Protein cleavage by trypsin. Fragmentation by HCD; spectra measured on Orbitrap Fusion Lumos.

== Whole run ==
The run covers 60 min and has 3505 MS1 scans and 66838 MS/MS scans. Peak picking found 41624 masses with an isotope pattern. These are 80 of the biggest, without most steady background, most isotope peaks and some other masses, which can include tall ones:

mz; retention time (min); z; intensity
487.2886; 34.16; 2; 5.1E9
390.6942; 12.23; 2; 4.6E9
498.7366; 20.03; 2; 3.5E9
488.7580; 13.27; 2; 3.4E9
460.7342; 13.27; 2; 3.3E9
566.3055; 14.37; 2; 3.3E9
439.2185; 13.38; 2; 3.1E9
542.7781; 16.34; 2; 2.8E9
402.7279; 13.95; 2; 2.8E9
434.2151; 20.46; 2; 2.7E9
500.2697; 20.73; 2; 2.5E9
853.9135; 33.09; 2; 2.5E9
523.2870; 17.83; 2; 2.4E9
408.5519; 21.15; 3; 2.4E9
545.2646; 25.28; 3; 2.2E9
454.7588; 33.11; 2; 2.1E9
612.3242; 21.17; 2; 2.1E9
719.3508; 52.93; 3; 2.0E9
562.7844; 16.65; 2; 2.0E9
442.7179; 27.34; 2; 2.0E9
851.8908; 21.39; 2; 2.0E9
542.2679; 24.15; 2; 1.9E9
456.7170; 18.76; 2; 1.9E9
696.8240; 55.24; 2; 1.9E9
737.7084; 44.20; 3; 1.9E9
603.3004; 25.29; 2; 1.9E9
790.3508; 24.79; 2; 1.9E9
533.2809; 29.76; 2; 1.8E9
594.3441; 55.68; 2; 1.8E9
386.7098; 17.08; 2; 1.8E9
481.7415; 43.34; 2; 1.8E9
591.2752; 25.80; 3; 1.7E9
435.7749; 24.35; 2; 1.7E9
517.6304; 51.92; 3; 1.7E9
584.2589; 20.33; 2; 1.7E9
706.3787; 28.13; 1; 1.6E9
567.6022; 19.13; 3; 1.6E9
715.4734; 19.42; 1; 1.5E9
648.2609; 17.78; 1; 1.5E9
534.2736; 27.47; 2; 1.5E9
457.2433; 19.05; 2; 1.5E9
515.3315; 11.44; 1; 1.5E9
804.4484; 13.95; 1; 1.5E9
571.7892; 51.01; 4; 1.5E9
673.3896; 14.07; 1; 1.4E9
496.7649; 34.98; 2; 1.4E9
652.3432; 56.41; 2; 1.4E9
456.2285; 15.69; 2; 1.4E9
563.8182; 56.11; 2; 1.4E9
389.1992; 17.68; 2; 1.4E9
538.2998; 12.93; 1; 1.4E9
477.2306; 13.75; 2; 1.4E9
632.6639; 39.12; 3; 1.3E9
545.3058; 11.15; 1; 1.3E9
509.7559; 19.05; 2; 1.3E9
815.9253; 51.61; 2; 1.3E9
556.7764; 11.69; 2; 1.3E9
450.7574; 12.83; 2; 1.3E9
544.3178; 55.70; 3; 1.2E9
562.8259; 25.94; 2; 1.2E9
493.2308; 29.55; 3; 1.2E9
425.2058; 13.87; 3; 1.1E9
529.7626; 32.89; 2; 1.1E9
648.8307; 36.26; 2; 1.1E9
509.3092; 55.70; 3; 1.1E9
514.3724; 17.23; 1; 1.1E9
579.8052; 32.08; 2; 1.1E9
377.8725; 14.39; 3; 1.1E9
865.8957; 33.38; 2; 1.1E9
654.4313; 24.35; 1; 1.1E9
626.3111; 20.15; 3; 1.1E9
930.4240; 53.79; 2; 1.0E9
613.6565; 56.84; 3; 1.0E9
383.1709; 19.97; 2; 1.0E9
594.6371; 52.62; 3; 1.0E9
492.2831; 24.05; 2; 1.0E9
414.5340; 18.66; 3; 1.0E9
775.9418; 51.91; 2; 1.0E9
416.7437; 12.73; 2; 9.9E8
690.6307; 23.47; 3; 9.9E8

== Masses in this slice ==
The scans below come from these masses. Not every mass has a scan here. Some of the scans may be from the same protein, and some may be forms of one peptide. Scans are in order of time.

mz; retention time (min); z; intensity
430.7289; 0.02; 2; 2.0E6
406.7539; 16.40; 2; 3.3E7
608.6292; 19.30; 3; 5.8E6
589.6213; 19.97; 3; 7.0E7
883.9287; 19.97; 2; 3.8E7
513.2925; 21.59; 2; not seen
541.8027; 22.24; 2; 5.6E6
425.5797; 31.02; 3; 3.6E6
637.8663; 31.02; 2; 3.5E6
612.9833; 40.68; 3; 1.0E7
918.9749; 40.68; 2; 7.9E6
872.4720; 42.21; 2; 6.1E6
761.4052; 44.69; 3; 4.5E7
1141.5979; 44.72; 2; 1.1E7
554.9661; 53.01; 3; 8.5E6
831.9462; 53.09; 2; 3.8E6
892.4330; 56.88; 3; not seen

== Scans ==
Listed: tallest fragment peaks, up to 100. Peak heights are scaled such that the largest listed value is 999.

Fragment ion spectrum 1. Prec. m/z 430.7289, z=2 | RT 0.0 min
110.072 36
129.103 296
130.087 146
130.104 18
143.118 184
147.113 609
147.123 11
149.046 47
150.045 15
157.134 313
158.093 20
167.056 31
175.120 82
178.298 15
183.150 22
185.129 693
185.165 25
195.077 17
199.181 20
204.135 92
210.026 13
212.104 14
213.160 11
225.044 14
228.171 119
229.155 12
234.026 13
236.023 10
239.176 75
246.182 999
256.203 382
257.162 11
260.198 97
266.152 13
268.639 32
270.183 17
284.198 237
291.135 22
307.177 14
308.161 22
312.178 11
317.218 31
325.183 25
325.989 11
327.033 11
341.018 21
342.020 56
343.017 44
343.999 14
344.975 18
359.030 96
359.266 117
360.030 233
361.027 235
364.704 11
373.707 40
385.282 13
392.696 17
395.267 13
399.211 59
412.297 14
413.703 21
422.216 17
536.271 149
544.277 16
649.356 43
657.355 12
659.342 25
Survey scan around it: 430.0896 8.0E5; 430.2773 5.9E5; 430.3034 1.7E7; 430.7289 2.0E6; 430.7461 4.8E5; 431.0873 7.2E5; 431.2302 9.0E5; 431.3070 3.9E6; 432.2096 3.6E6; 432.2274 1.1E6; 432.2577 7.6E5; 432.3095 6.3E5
Suggested sequence: NPLHSHR
Confidence in the match: fairly confident, 90%
Ion assignments:
  175.120 y(1)
  312.178 y(2)
  399.211 y(3)
  536.271 y(4)
  268.639 y(4)++
  649.356 y(5)
  373.707 y(6)++
  212.104 b(2)
  158.093 y(1)-NH3
  364.704 y(6)-H2O++
  195.077 b(2)-NH3
  307.177 b(3)-H2O
  308.161 b(3)-NH3
  422.216 precursor-NH3++
  110.072 imm. H

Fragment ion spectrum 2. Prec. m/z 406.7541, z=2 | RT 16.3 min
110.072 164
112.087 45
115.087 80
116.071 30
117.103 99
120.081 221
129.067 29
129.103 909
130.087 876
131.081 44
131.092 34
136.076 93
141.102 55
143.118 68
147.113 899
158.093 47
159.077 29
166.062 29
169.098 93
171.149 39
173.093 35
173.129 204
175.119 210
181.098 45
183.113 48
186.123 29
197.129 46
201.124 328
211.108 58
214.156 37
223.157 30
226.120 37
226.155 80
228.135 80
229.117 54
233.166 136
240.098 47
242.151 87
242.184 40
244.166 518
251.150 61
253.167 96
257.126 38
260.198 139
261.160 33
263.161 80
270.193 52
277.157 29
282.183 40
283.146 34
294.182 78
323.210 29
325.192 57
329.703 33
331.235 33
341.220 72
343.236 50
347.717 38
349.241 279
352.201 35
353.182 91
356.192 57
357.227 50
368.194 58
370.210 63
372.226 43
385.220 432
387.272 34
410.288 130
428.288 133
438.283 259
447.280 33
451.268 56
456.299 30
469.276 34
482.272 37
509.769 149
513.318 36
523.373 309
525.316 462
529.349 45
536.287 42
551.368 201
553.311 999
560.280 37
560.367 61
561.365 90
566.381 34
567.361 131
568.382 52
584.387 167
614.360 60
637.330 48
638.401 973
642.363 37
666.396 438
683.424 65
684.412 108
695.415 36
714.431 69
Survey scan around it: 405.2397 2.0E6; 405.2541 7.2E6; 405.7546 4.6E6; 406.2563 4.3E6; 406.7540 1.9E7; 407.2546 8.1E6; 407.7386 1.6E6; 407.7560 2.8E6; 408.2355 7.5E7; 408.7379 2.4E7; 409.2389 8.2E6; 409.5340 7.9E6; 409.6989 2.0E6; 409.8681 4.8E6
Suggested sequence: DLRPALK
Confidence in the match: confident, 99%
Ion assignments:
  147.113 y(1)
  260.198 y(2)
  331.235 y(3)
  428.288 y(4)
  584.387 y(5)
  349.241 y(6)++
  229.117 b(2)
  385.220 b(3)
  482.272 b(4)
  553.311 b(5)
  277.157 b(5)++
  666.396 b(6)
  129.103 y(1)-H2O
  130.087 y(1)-NH3
  567.361 y(5)-NH3
  211.108 b(2)-H2O
  368.194 b(3)-NH3
  536.287 b(5)-NH3
  325.192 b(6)-NH3++
  201.124 a(2)
  357.227 a(3)
  525.316 a(5)
  638.401 a(6)
  282.183 PAL internal
  438.283 LRPA internal
  112.087 imm. R-NH3

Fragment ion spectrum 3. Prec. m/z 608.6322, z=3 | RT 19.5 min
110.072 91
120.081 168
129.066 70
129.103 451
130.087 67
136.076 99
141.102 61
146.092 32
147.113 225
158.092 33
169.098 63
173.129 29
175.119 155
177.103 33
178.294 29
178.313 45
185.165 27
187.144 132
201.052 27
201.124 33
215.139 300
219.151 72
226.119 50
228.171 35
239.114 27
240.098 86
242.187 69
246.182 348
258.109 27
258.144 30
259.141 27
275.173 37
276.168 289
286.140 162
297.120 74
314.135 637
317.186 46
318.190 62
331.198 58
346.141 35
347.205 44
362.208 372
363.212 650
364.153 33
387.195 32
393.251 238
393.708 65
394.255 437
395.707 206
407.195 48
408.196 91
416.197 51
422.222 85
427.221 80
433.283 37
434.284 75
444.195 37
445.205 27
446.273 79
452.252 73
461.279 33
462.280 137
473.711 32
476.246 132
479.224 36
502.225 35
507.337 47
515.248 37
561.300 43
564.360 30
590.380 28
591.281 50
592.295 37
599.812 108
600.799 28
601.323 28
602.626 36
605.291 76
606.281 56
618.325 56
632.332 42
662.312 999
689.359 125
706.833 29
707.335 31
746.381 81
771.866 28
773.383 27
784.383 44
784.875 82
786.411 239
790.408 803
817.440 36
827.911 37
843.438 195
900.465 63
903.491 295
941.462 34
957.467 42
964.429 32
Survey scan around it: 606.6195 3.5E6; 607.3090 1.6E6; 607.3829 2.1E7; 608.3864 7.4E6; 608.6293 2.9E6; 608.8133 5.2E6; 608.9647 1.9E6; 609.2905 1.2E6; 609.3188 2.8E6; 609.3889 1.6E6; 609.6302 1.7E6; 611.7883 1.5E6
Suggested sequence: QQGFYDKNPGAD(+57.02)VATR
Confidence in the match: tentative, 45%
Not ruled out: QQGFYD(+57.02)KNPGADVATR (doubtful, 15%); QQGFYDK(+57.02)NPGADVATR (doubtful, 5%)
Ion assignments (best match):
  175.119 y(1)
  276.168 y(2)
  347.205 y(3)
  446.273 y(4)
  618.325 y(5)
  689.359 y(6)
  746.381 y(7)
  843.438 y(8)
  422.222 y(8)++
  957.467 y(9)
  600.799 y(11)++
  784.383 y(14)++
  158.092 y(1)-NH3
  259.141 y(2)-NH3
  592.295 y(11)-NH3++
  239.114 b(2)-H2O
  240.098 b(2)-NH3
  297.120 b(3)-NH3
  444.195 b(4)-NH3
  964.429 b(8)-NH3
  602.626 precursor-H2O+++
  120.081 imm. F
  136.076 imm. Y

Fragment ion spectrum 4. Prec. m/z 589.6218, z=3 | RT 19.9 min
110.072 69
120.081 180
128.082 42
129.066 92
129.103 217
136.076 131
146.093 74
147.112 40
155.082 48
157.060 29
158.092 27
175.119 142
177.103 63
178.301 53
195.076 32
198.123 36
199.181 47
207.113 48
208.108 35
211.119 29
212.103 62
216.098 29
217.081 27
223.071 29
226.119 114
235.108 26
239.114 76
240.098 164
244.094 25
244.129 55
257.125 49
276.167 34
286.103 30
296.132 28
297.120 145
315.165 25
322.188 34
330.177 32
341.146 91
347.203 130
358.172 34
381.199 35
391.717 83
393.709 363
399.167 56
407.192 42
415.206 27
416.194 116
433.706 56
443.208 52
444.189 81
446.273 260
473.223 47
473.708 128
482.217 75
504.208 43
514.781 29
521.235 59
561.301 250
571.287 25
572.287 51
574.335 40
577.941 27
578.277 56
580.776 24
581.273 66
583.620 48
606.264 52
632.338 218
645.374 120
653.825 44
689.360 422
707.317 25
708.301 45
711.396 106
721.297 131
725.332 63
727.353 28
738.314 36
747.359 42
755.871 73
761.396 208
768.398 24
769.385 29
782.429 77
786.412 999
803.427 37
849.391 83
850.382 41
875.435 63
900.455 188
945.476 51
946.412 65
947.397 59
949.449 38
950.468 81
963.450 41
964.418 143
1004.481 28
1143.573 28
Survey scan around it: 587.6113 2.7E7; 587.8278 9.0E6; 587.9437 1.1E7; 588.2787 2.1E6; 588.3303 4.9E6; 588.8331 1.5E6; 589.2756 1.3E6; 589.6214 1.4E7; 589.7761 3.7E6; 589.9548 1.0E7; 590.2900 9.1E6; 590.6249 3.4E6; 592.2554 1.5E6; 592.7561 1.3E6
Suggested sequence: QQGFYDKNPGADVATR
Confidence in the match: confident, 99%
Ion assignments:
  175.119 y(1)
  276.167 y(2)
  347.203 y(3)
  446.273 y(4)
  561.301 y(5)
  632.338 y(6)
  689.360 y(7)
  786.412 y(8)
  393.709 y(8)++
  900.455 y(9)
  514.781 y(10)++
  1143.573 y(11)
  572.287 y(11)++
  653.825 y(12)++
  727.353 y(13)++
  755.871 y(14)++
  257.125 b(2)
  158.092 y(1)-NH3
  330.177 y(3)-NH3
  768.398 y(8)-H2O
  769.385 y(8)-NH3
  747.359 y(14)-NH3++
  239.114 b(2)-H2O
  240.098 b(2)-NH3
  296.132 b(3)-H2O
  297.120 b(3)-NH3
  443.208 b(4)-H2O
  444.189 b(4)-NH3
  606.264 b(5)-H2O
  721.297 b(6)-H2O
  849.391 b(7)-H2O
  850.382 b(7)-NH3
  964.418 b(8)-NH3
  482.217 b(8)-H2O++
  583.620 precursor-H2O+++
  129.066 GA internal
  155.082 PG internal
  212.103 NP internal
  226.119 PGA internal
  244.094 GAD internal
  244.129 DK internal
  341.146 PGAD internal
  358.172 DKN internal
  407.192 YDK internal
  521.235 YDKN internal
  120.081 imm. F
  136.076 imm. Y

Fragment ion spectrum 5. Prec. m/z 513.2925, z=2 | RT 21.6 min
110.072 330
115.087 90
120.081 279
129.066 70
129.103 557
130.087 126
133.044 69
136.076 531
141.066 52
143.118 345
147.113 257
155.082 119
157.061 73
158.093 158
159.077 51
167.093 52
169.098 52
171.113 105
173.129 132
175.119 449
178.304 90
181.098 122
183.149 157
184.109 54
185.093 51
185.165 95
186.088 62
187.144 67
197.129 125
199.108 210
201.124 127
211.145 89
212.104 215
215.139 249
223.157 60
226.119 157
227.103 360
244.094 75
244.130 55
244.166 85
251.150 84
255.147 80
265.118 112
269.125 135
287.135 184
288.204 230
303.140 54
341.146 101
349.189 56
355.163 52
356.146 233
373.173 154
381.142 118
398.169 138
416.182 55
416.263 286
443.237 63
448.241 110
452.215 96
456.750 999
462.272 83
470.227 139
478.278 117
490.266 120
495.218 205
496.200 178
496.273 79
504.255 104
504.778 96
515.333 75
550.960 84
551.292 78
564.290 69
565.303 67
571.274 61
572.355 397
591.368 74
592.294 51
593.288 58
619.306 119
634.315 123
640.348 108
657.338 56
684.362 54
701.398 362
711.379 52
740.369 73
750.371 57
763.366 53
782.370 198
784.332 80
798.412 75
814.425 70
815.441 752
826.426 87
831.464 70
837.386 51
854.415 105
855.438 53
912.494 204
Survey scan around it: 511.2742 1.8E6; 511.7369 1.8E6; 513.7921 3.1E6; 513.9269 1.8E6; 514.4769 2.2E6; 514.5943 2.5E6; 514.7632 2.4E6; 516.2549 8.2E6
Suggested sequence: LPNEGVGLAR
Confidence in the match: confident, 99%
Ion assignments:
  175.119 y(1)
  416.263 y(4)
  515.333 y(5)
  572.355 y(6)
  701.398 y(7)
  815.441 y(8)
  912.494 y(9)
  456.750 y(9)++
  211.145 b(2)
  158.093 y(1)-NH3
  798.412 y(8)-NH3
  448.241 y(9)-NH3++
  183.149 a(2)
  504.778 precursor-NH3++
  341.146 PNE internal
  398.169 PNEG internal

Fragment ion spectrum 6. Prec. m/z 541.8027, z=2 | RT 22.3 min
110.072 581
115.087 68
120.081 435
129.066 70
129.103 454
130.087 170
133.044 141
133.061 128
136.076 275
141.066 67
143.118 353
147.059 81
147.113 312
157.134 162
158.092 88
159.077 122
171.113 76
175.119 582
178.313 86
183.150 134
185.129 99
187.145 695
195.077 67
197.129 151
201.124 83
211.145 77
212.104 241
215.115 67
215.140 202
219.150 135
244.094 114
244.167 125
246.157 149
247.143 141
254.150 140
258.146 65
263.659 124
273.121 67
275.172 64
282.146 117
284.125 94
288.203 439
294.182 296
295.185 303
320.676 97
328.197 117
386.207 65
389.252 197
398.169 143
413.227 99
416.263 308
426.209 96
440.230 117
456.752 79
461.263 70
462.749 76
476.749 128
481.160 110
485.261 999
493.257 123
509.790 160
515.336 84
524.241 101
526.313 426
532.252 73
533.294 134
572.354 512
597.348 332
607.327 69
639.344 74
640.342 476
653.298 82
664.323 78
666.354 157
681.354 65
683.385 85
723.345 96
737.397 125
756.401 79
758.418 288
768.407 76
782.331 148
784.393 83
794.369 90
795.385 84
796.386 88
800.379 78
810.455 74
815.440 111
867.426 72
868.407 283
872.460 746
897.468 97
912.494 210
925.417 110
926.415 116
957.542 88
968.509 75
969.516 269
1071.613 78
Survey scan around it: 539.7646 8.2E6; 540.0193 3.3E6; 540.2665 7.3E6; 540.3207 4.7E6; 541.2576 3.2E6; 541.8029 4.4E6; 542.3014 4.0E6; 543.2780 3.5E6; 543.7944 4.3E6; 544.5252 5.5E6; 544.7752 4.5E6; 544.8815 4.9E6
Compared with scan 5, this peptide measures about 57.02 Da heavier. Shared peaks include scan 5's b(2), y(1), y(4), y(5) and y(6). Shifted by that mass, divided by the ion's charge: scan 5's y(7) to 758.418, y(8) to 872.460, y(9) to 969.516, y(9)++ to 485.261.
Suggested sequence: LPNE(+57.02)GVGLAR
Confidence in the match: fairly confident, 90%
Ion assignments:
  175.119 y(1)
  246.157 y(2)
  416.263 y(4)
  515.336 y(5)
  572.354 y(6)
  758.418 y(7)
  872.460 y(8)
  969.516 y(9)
  485.261 y(9)++
  211.145 b(2)
  158.092 y(1)-NH3
  476.749 y(9)-NH3++
  183.150 a(2)
  533.294 precursor-NH3++
  398.169 PNE(+57.02) internal

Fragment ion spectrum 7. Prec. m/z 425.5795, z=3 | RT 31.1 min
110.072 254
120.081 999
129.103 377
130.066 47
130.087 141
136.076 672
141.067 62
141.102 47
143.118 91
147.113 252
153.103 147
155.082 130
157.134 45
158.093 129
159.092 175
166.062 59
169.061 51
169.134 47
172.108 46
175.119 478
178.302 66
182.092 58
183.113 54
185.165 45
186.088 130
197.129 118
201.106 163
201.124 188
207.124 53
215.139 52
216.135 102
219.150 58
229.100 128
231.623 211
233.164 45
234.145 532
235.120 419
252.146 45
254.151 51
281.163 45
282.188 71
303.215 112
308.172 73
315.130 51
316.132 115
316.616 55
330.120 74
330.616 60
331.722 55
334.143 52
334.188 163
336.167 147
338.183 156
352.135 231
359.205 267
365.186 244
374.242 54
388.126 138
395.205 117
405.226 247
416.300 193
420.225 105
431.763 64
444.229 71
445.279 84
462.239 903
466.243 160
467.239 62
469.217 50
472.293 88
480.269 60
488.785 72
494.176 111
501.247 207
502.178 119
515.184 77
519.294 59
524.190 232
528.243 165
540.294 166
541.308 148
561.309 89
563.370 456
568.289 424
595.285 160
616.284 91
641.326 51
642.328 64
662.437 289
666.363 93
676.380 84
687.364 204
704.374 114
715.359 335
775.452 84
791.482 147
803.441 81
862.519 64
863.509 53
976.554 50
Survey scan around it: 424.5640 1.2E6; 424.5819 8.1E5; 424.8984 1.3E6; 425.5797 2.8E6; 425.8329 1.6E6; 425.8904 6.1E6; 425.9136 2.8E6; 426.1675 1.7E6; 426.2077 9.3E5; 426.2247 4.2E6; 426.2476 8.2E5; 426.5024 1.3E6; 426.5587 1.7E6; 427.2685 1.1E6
Suggested sequence: QAVNAEVFLKR
Confidence in the match: confident, 99%
Ion assignments:
  175.119 y(1)
  303.215 y(2)
  416.300 y(3)
  563.370 y(4)
  282.188 y(4)++
  662.437 y(5)
  331.722 y(5)++
  791.482 y(6)
  862.519 y(7)
  431.763 y(7)++
  976.554 y(8)
  488.785 y(8)++
  158.093 y(1)-NH3
  480.269 y(8)-NH3++
  182.092 b(2)-H2O
  281.163 b(3)-H2O
  395.205 b(4)-H2O
  466.243 b(5)-H2O
  595.285 b(6)-H2O
  172.108 a(2)
  315.130 NAE internal
  120.081 imm. F

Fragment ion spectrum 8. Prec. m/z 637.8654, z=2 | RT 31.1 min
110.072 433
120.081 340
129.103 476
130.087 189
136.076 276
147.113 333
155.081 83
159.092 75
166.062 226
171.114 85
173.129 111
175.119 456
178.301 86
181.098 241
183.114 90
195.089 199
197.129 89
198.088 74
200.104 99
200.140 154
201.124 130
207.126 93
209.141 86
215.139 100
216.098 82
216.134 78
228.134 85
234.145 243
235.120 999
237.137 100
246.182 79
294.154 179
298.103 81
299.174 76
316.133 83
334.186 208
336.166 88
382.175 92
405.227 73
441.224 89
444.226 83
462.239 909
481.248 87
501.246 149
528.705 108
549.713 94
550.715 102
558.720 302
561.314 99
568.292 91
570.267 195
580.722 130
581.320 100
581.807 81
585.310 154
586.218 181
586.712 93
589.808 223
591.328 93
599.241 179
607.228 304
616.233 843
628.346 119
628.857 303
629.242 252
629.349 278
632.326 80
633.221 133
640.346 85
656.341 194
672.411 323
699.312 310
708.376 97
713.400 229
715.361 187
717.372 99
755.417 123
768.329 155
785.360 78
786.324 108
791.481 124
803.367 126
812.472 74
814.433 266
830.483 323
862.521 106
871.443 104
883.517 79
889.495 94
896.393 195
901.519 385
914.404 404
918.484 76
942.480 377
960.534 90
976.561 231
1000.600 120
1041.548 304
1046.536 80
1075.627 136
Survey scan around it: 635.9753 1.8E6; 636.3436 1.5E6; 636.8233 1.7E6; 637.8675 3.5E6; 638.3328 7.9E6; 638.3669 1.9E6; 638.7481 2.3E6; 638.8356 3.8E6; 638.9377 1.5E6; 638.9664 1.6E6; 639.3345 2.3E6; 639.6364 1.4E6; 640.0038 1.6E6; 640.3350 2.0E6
Same neutral mass as scan 7, at another charge and at about the same time. Recurring here: scan 7's y(1), y(6), y(7) and y(8).
Suggested sequence: QAVNAEVFLKR
Confidence in the match: fairly confident, 90%
Ion assignments:
  175.119 y(1)
  791.481 y(6)
  862.521 y(7)
  976.561 y(8)
  1075.627 y(9)
  200.104 b(2)
  299.174 b(3)
  628.857 precursor-H2O++
  629.349 precursor-NH3++
  120.081 imm. F

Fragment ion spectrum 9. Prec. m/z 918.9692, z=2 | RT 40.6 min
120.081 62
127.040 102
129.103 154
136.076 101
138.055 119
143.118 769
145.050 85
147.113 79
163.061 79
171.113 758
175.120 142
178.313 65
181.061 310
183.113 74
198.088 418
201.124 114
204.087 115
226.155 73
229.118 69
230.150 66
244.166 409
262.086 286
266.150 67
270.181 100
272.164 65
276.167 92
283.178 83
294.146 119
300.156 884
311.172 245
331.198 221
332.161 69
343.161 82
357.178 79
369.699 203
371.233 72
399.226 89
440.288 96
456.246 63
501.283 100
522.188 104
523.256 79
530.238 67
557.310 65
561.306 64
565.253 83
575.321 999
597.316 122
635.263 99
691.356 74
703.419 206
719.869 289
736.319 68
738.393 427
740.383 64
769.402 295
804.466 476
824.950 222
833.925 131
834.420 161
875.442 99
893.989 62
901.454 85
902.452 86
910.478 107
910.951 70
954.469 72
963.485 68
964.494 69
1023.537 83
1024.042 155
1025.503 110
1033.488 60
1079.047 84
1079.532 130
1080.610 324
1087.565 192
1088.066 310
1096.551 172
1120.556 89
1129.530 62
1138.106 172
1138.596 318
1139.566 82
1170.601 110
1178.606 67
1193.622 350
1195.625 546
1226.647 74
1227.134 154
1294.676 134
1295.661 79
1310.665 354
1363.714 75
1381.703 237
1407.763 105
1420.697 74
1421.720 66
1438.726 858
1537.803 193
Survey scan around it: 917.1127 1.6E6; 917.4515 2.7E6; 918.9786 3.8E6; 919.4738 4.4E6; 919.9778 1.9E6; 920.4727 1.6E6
Suggested sequence: GLEVGADDYITKPFSPK
Confidence in the match: fairly confident, 90%
Ion assignments:
  147.113 y(1)
  244.166 y(2)
  331.198 y(3)
  575.321 y(5)
  703.419 y(6)
  804.466 y(7)
  1080.610 y(9)
  1310.665 y(11)
  1381.703 y(12)
  691.356 y(12)++
  1438.726 y(13)
  719.869 y(13)++
  1537.803 y(14)
  769.402 y(14)++
  833.925 y(15)++
  171.113 b(2)
  300.156 b(3)
  399.226 b(4)
  456.246 b(5)
  1033.488 b(10)
  129.103 y(1)-H2O
  226.155 y(2)-H2O
  557.310 y(5)-H2O
  1178.606 y(10)-NH3
  143.118 a(2)
  272.164 a(3)
  371.233 a(4)
  201.124 EV-CO internal
  229.118 EV internal
  230.150 TK internal
  332.161 PFS internal
  343.161 VGAD internal
  357.178 EVGA internal
  440.288 ITKP internal
  120.081 imm. F
  136.076 imm. Y
  834.420 y(15)++ isotope

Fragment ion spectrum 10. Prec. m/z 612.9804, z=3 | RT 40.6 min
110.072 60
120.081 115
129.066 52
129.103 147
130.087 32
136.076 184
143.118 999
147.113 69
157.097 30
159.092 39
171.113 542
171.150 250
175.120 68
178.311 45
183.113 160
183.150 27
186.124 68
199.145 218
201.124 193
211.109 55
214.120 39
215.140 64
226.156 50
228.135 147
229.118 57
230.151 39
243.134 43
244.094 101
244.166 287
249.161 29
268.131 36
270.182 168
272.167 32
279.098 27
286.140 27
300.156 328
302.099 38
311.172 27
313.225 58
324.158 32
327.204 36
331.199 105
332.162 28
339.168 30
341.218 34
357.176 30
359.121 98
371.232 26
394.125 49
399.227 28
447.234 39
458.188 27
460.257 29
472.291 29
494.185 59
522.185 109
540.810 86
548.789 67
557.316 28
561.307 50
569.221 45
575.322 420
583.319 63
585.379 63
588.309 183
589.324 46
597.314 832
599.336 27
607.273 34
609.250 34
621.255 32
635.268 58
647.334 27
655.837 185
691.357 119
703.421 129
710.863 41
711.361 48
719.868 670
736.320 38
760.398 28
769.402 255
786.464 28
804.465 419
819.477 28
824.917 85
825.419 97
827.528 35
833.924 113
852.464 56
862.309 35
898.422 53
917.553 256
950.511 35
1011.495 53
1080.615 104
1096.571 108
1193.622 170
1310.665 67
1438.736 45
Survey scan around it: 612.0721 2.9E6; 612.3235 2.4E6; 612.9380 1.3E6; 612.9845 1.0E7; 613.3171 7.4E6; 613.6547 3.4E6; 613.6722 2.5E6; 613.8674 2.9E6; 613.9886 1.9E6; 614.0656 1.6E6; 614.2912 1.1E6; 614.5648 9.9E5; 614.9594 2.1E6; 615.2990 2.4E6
The same neutral mass as scan 9, in a different charge state and at about the same time. Recurring here: that scan's y(7), y(9), y(11), y(12)++, y(13), y(13)++, y(14)++ and y(15)++.
Suggested sequence: GLEVGADDYITKPFSPK
Confidence in the match: fairly confident, 90%
Ion assignments:
  147.113 y(1)
  244.166 y(2)
  331.199 y(3)
  575.322 y(5)
  703.421 y(6)
  804.465 y(7)
  917.553 y(8)
  1080.615 y(9)
  540.810 y(9)++
  1310.665 y(11)
  655.837 y(11)++
  691.357 y(12)++
  1438.736 y(13)
  719.868 y(13)++
  769.402 y(14)++
  833.924 y(15)++
  171.113 b(2)
  300.156 b(3)
  399.227 b(4)
  129.103 y(1)-H2O
  130.087 y(1)-NH3
  226.156 y(2)-H2O
  157.097 y(3)-H2O++
  460.257 y(4)-H2O
  557.316 y(5)-H2O
  589.324 y(10)-H2O++
  710.863 y(13)-H2O++
  760.398 y(14)-H2O++
  824.917 y(15)-H2O++
  143.118 a(2)
  371.232 a(4)
  129.066 GA internal
  201.124 EV-CO internal
  211.109 EV-H2O internal
  215.140 IT internal
  228.135 VGA internal
  229.118 EV internal
  230.151 TK internal
  243.134 LE internal
  244.094 GAD internal
  268.131 EVG-H2O internal
  279.098 DY internal
  286.140 EVG internal
  302.099 ADD internal
  327.204 TKP internal
  332.162 PFS internal
  357.176 EVGA internal
  359.121 GADD internal
  394.125 DDY internal
  120.081 imm. F
  136.076 imm. Y
  711.361 y(13)-H2O++ isotope
  825.419 y(15)-H2O++ isotope

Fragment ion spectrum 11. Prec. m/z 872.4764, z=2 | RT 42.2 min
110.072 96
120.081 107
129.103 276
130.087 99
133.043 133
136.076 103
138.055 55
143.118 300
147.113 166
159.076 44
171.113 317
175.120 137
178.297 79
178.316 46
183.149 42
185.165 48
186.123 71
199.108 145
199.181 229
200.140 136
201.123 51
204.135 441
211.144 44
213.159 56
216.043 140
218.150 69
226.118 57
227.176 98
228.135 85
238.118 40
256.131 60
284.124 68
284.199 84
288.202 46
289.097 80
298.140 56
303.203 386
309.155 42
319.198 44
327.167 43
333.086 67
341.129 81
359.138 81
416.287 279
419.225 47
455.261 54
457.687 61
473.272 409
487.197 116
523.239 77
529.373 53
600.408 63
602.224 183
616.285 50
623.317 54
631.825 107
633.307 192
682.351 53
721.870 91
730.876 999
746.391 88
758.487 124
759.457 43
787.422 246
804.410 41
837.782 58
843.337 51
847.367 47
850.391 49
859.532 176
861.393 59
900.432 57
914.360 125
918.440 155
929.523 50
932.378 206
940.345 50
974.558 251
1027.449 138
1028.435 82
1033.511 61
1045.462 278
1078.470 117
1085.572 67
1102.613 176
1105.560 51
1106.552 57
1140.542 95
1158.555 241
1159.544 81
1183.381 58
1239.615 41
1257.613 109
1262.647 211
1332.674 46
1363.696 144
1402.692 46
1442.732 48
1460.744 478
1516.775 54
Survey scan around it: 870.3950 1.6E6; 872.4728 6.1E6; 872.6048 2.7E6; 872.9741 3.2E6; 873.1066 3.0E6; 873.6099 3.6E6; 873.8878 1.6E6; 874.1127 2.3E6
Suggested sequence: GILPTC(+57.02)QDTGTAIIVGK
Confidence in the match: fairly confident, 90%
Ion assignments:
  147.113 y(1)
  204.135 y(2)
  303.203 y(3)
  416.287 y(4)
  529.373 y(5)
  600.408 y(6)
  758.487 y(8)
  859.532 y(9)
  974.558 y(10)
  1102.613 y(11)
  1262.647 y(12)
  631.825 y(12)++
  1363.696 y(13)
  682.351 y(13)++
  1460.744 y(14)
  730.876 y(14)++
  787.422 y(15)++
  171.113 b(2)
  284.199 b(3)
  129.103 y(1)-H2O
  130.087 y(1)-NH3
  186.123 y(2)-H2O
  623.317 y(12)-NH3++
  1442.732 y(14)-H2O
  721.870 y(14)-H2O++
  143.118 a(2)
  159.076 TG internal
  183.149 LP-CO internal
  185.165 IV-CO internal
  199.108 PT internal
  199.181 IL-CO internal
  211.144 LP internal
  213.159 IV internal
  227.176 IL internal
  289.097 C(+57.02)Q internal
  341.129 PTC(+57.02)-H2O internal
  359.138 PTC(+57.02) internal
  487.197 PTC(+57.02)Q internal
  602.224 PTC(+57.02)QD internal
  133.043 imm. C(cam)

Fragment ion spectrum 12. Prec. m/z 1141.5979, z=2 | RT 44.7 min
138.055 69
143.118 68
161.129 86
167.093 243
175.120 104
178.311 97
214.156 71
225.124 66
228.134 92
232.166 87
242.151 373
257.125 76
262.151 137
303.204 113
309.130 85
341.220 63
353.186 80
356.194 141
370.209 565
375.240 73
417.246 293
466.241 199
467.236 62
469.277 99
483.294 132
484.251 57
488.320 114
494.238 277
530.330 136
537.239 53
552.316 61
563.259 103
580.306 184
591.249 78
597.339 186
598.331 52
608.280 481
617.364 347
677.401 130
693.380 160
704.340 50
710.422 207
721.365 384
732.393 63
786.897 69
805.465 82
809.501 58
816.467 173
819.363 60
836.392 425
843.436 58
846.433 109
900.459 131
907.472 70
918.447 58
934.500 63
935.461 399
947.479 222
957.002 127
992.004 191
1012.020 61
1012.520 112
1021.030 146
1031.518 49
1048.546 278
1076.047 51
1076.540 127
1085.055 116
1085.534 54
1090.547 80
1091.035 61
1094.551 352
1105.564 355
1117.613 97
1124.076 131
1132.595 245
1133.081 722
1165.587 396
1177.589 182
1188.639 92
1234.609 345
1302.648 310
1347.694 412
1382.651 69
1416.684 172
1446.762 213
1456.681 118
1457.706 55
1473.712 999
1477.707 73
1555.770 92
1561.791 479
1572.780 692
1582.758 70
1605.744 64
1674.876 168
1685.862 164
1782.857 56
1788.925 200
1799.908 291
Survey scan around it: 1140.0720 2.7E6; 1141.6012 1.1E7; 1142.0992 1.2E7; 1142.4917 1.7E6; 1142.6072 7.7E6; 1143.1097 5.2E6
Suggested sequence: IQQINIVGNHAFTNDELISR
Confidence in the match: confident, 99%
Ion assignments:
  175.120 y(1)
  262.151 y(2)
  375.240 y(3)
  488.320 y(4)
  617.364 y(5)
  732.393 y(6)
  846.433 y(7)
  947.479 y(8)
  1094.551 y(9)
  1165.587 y(10)
  1302.648 y(11)
  1416.684 y(12)
  1473.712 y(13)
  1572.780 y(14)
  786.897 y(14)++
  1685.862 y(15)
  843.436 y(15)++
  1799.908 y(16)
  900.459 y(16)++
  957.002 y(17)++
  1021.030 y(18)++
  1085.055 y(19)++
  242.151 b(2)
  370.209 b(3)
  483.294 b(4)
  597.339 b(5)
  710.422 b(6)
  1117.613 b(10)
  1076.540 y(9)-H2O
  1456.681 y(13)-NH3
  1012.020 y(18)-H2O++
  1012.520 y(18)-NH3++
  1076.047 y(19)-H2O++
  225.124 b(2)-NH3
  353.186 b(3)-NH3
  580.306 b(5)-NH3
  214.156 a(2)
  1132.595 precursor-H2O++
  1133.081 precursor-NH3++
  228.134 IN internal
  257.125 QQ internal
  309.130 GNH internal
  341.220 INI internal
  356.194 QIN internal
  469.277 QINI internal
  484.251 QQIN internal

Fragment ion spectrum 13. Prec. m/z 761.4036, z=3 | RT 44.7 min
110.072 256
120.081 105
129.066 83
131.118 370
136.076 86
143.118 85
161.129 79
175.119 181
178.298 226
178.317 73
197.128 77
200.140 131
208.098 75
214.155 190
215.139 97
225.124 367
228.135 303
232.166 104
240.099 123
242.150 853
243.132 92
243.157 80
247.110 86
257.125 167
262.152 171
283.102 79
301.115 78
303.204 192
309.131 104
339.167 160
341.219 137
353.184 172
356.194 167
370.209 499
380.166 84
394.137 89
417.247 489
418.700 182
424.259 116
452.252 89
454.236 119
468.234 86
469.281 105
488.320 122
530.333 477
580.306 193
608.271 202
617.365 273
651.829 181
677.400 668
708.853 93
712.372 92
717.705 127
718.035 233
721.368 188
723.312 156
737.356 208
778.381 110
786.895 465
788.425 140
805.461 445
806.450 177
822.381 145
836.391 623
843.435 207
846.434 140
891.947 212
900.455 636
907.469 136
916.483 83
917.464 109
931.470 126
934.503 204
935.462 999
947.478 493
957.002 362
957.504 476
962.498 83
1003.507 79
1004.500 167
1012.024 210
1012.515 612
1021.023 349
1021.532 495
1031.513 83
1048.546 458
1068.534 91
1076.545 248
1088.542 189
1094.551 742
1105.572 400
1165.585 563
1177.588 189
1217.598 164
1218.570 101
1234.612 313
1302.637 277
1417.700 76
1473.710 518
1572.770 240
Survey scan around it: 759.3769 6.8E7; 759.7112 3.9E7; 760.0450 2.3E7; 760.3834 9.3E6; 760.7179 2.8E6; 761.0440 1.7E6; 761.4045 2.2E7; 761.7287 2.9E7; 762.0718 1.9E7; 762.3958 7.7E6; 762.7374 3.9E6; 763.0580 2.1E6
Same neutral mass as scan 12, at another charge and at about the same time. Shared peaks include that scan's y(11), y(13), y(14), y(14)++, y(15)++, y(16)++, y(17)++ and y(18)++.
Suggested sequence: IQQINIVGNHAFTNDELISR
Confidence in the match: confident, 99%
Ion assignments:
  175.119 y(1)
  262.152 y(2)
  488.320 y(4)
  617.365 y(5)
  846.434 y(7)
  947.478 y(8)
  1094.551 y(9)
  1165.585 y(10)
  1302.637 y(11)
  651.829 y(11)++
  708.853 y(12)++
  1473.710 y(13)
  737.356 y(13)++
  1572.770 y(14)
  786.895 y(14)++
  843.435 y(15)++
  900.455 y(16)++
  957.002 y(17)++
  1021.023 y(18)++
  242.150 b(2)
  370.209 b(3)
  1076.545 y(9)-H2O
  778.381 y(14)-NH3++
  891.947 y(16)-NH3++
  1012.024 y(18)-H2O++
  1012.515 y(18)-NH3++
  225.124 b(2)-NH3
  353.184 b(3)-NH3
  580.306 b(5)-NH3
  214.155 a(2)
  200.140 IN-CO internal
  215.139 EL-CO internal
  228.135 IN internal
  243.132 EL internal
  257.125 QQ internal
  309.131 GNH internal
  341.219 INI internal
  356.194 QIN internal
  380.166 GNHA internal
  469.281 QINI internal
  110.072 imm. H
  120.081 imm. F
  957.504 y(17)++ isotope
  1021.532 y(18)++ isotope

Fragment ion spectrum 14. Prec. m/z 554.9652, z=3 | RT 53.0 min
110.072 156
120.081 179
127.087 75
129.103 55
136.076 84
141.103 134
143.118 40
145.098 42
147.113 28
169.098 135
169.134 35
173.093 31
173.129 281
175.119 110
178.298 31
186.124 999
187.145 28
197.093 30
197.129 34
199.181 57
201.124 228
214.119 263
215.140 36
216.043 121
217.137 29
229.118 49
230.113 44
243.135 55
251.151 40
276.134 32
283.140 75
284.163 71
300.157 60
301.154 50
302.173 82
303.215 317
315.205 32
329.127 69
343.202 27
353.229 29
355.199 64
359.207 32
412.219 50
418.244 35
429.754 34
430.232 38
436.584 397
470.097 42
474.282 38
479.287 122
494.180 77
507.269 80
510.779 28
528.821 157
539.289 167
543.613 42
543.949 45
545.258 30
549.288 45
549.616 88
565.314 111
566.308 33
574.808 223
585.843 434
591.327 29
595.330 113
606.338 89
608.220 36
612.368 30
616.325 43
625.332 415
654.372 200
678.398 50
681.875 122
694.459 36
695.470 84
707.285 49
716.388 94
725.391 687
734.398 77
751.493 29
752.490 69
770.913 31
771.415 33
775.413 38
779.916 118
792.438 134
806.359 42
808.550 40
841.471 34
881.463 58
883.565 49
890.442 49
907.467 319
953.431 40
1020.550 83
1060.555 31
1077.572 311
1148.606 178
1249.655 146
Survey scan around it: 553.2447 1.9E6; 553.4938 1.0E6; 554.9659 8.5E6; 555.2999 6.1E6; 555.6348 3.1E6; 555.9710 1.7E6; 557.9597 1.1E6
Suggested sequence: NVSLTAGIDNLFDKR
Confidence in the match: confident, 99%
Ion assignments:
  175.119 y(1)
  303.215 y(2)
  418.244 y(3)
  565.314 y(4)
  678.398 y(5)
  792.438 y(6)
  907.467 y(7)
  1020.550 y(8)
  510.779 y(8)++
  1077.572 y(9)
  539.289 y(9)++
  1148.606 y(10)
  574.808 y(10)++
  1249.655 y(11)
  625.332 y(11)++
  681.875 y(12)++
  725.391 y(13)++
  214.119 b(2)
  301.154 b(3)
  775.413 y(6)-NH3
  890.442 y(7)-NH3
  1060.555 y(9)-NH3
  616.325 y(11)-H2O++
  716.388 y(13)-H2O++
  197.093 b(2)-NH3
  283.140 b(3)-H2O
  186.124 a(2)
  549.288 precursor-NH3+++
  145.098 TA-CO internal
  173.093 TA internal
  173.129 SL-CO internal
  187.145 LT-CO internal
  197.129 LT-H2O internal
  201.124 SL internal
  215.140 LT internal
  229.118 ID internal
  230.113 TAG internal
  284.163 SLT-H2O internal
  302.173 SLT internal
  120.081 imm. F

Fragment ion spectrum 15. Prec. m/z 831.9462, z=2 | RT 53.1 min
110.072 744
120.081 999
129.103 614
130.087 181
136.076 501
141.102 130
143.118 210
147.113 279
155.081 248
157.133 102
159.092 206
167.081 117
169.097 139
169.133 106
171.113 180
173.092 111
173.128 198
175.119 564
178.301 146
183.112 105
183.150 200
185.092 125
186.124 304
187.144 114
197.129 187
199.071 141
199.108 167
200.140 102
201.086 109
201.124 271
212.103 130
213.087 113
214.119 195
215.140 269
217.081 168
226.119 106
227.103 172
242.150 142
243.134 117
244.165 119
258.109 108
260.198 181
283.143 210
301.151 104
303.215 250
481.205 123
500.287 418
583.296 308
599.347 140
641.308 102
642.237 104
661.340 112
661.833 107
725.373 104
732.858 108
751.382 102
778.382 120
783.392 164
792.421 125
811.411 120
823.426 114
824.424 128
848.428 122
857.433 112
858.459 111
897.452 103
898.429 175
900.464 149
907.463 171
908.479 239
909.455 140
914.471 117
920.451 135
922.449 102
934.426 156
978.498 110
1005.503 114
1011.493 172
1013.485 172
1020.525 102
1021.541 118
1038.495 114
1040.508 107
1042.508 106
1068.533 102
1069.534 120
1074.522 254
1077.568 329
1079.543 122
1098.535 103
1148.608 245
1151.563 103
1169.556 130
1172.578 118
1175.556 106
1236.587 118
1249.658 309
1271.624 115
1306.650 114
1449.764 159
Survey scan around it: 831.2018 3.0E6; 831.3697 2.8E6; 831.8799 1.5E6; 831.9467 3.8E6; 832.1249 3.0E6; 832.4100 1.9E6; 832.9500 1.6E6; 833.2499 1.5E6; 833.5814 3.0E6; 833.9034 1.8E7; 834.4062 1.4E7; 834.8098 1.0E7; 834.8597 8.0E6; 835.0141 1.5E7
The same neutral mass as scan 14, at another charge and at about the same time. The peaks in common include scan 14's b(2), b(3), y(1), y(2), y(7), y(9), y(10) and y(11).
Suggested sequence: NVSLTAGIDNLFDKR
Confidence in the match: confident, 99%
Ion assignments:
  175.119 y(1)
  303.215 y(2)
  907.463 y(7)
  1077.568 y(9)
  1148.608 y(10)
  1249.658 y(11)
  1449.764 y(13)
  214.119 b(2)
  301.151 b(3)
  283.143 b(3)-H2O
  186.124 a(2)
  823.426 precursor-NH3++
  242.150 AGI internal
  120.081 imm. F

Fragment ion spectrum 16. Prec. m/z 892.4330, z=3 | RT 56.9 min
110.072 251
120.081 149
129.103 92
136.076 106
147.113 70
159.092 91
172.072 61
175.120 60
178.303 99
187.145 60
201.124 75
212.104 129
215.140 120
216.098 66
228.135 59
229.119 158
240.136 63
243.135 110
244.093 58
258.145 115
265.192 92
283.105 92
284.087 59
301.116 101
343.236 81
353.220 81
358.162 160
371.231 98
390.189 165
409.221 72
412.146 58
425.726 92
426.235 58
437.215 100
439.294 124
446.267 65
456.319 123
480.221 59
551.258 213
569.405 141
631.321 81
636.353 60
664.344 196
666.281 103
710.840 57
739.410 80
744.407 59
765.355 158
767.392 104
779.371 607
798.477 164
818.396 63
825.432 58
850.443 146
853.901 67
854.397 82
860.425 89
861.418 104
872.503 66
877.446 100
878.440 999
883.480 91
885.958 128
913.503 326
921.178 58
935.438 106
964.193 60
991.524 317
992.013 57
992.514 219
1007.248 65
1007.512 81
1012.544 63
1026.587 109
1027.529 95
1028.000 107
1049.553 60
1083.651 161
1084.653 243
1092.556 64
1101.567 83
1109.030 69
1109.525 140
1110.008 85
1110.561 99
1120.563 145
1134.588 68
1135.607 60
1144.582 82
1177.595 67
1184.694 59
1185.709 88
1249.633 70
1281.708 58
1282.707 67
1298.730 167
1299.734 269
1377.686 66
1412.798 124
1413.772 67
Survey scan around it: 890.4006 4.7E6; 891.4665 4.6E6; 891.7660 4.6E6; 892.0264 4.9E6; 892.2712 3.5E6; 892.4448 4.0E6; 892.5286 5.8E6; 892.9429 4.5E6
Suggested sequence: LDEVYALYAEEGADFDKLAAEQGR as its M+2 isotope
Confidence in the match: fairly confident, 90%
Ion assignments:
  175.120 y(1)
  631.321 y(6)
  744.407 y(7)
  872.503 y(8)
  1134.588 y(10)
  1249.633 y(11)
  1377.686 y(13)
  818.396 y(15)++
  853.901 y(16)++
  935.438 y(17)++
  1109.030 y(20)++
  229.119 b(2)
  358.162 b(3)
  201.124 a(2)
  120.081 imm. F
  136.076 imm. Y
  854.397 y(16)++ isotope
  1109.525 y(20)++ isotope

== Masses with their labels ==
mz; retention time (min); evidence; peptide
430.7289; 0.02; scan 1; NPLHSHR
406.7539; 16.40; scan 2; DLRPALK
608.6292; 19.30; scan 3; QQGFYDKNPGAD(+57.02)VATR (only a guess)
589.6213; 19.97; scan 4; QQGFYDKNPGADVATR
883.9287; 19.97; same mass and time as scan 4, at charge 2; QQGFYDKNPGADVATR
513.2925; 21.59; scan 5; LPNEGVGLAR
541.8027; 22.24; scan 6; LPNE(+57.02)GVGLAR
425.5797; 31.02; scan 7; QAVNAEVFLKR
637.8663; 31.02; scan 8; QAVNAEVFLKR
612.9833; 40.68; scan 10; GLEVGADDYITKPFSPK
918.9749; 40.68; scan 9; GLEVGADDYITKPFSPK
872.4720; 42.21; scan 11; GILPTC(+57.02)QDTGTAIIVGK
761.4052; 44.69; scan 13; IQQINIVGNHAFTNDELISR
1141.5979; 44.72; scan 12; IQQINIVGNHAFTNDELISR
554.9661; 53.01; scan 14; NVSLTAGIDNLFDKR
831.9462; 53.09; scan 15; NVSLTAGIDNLFDKR
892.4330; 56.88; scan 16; LDEVYALYAEEGADFDKLAAEQGR as its M+2 isotope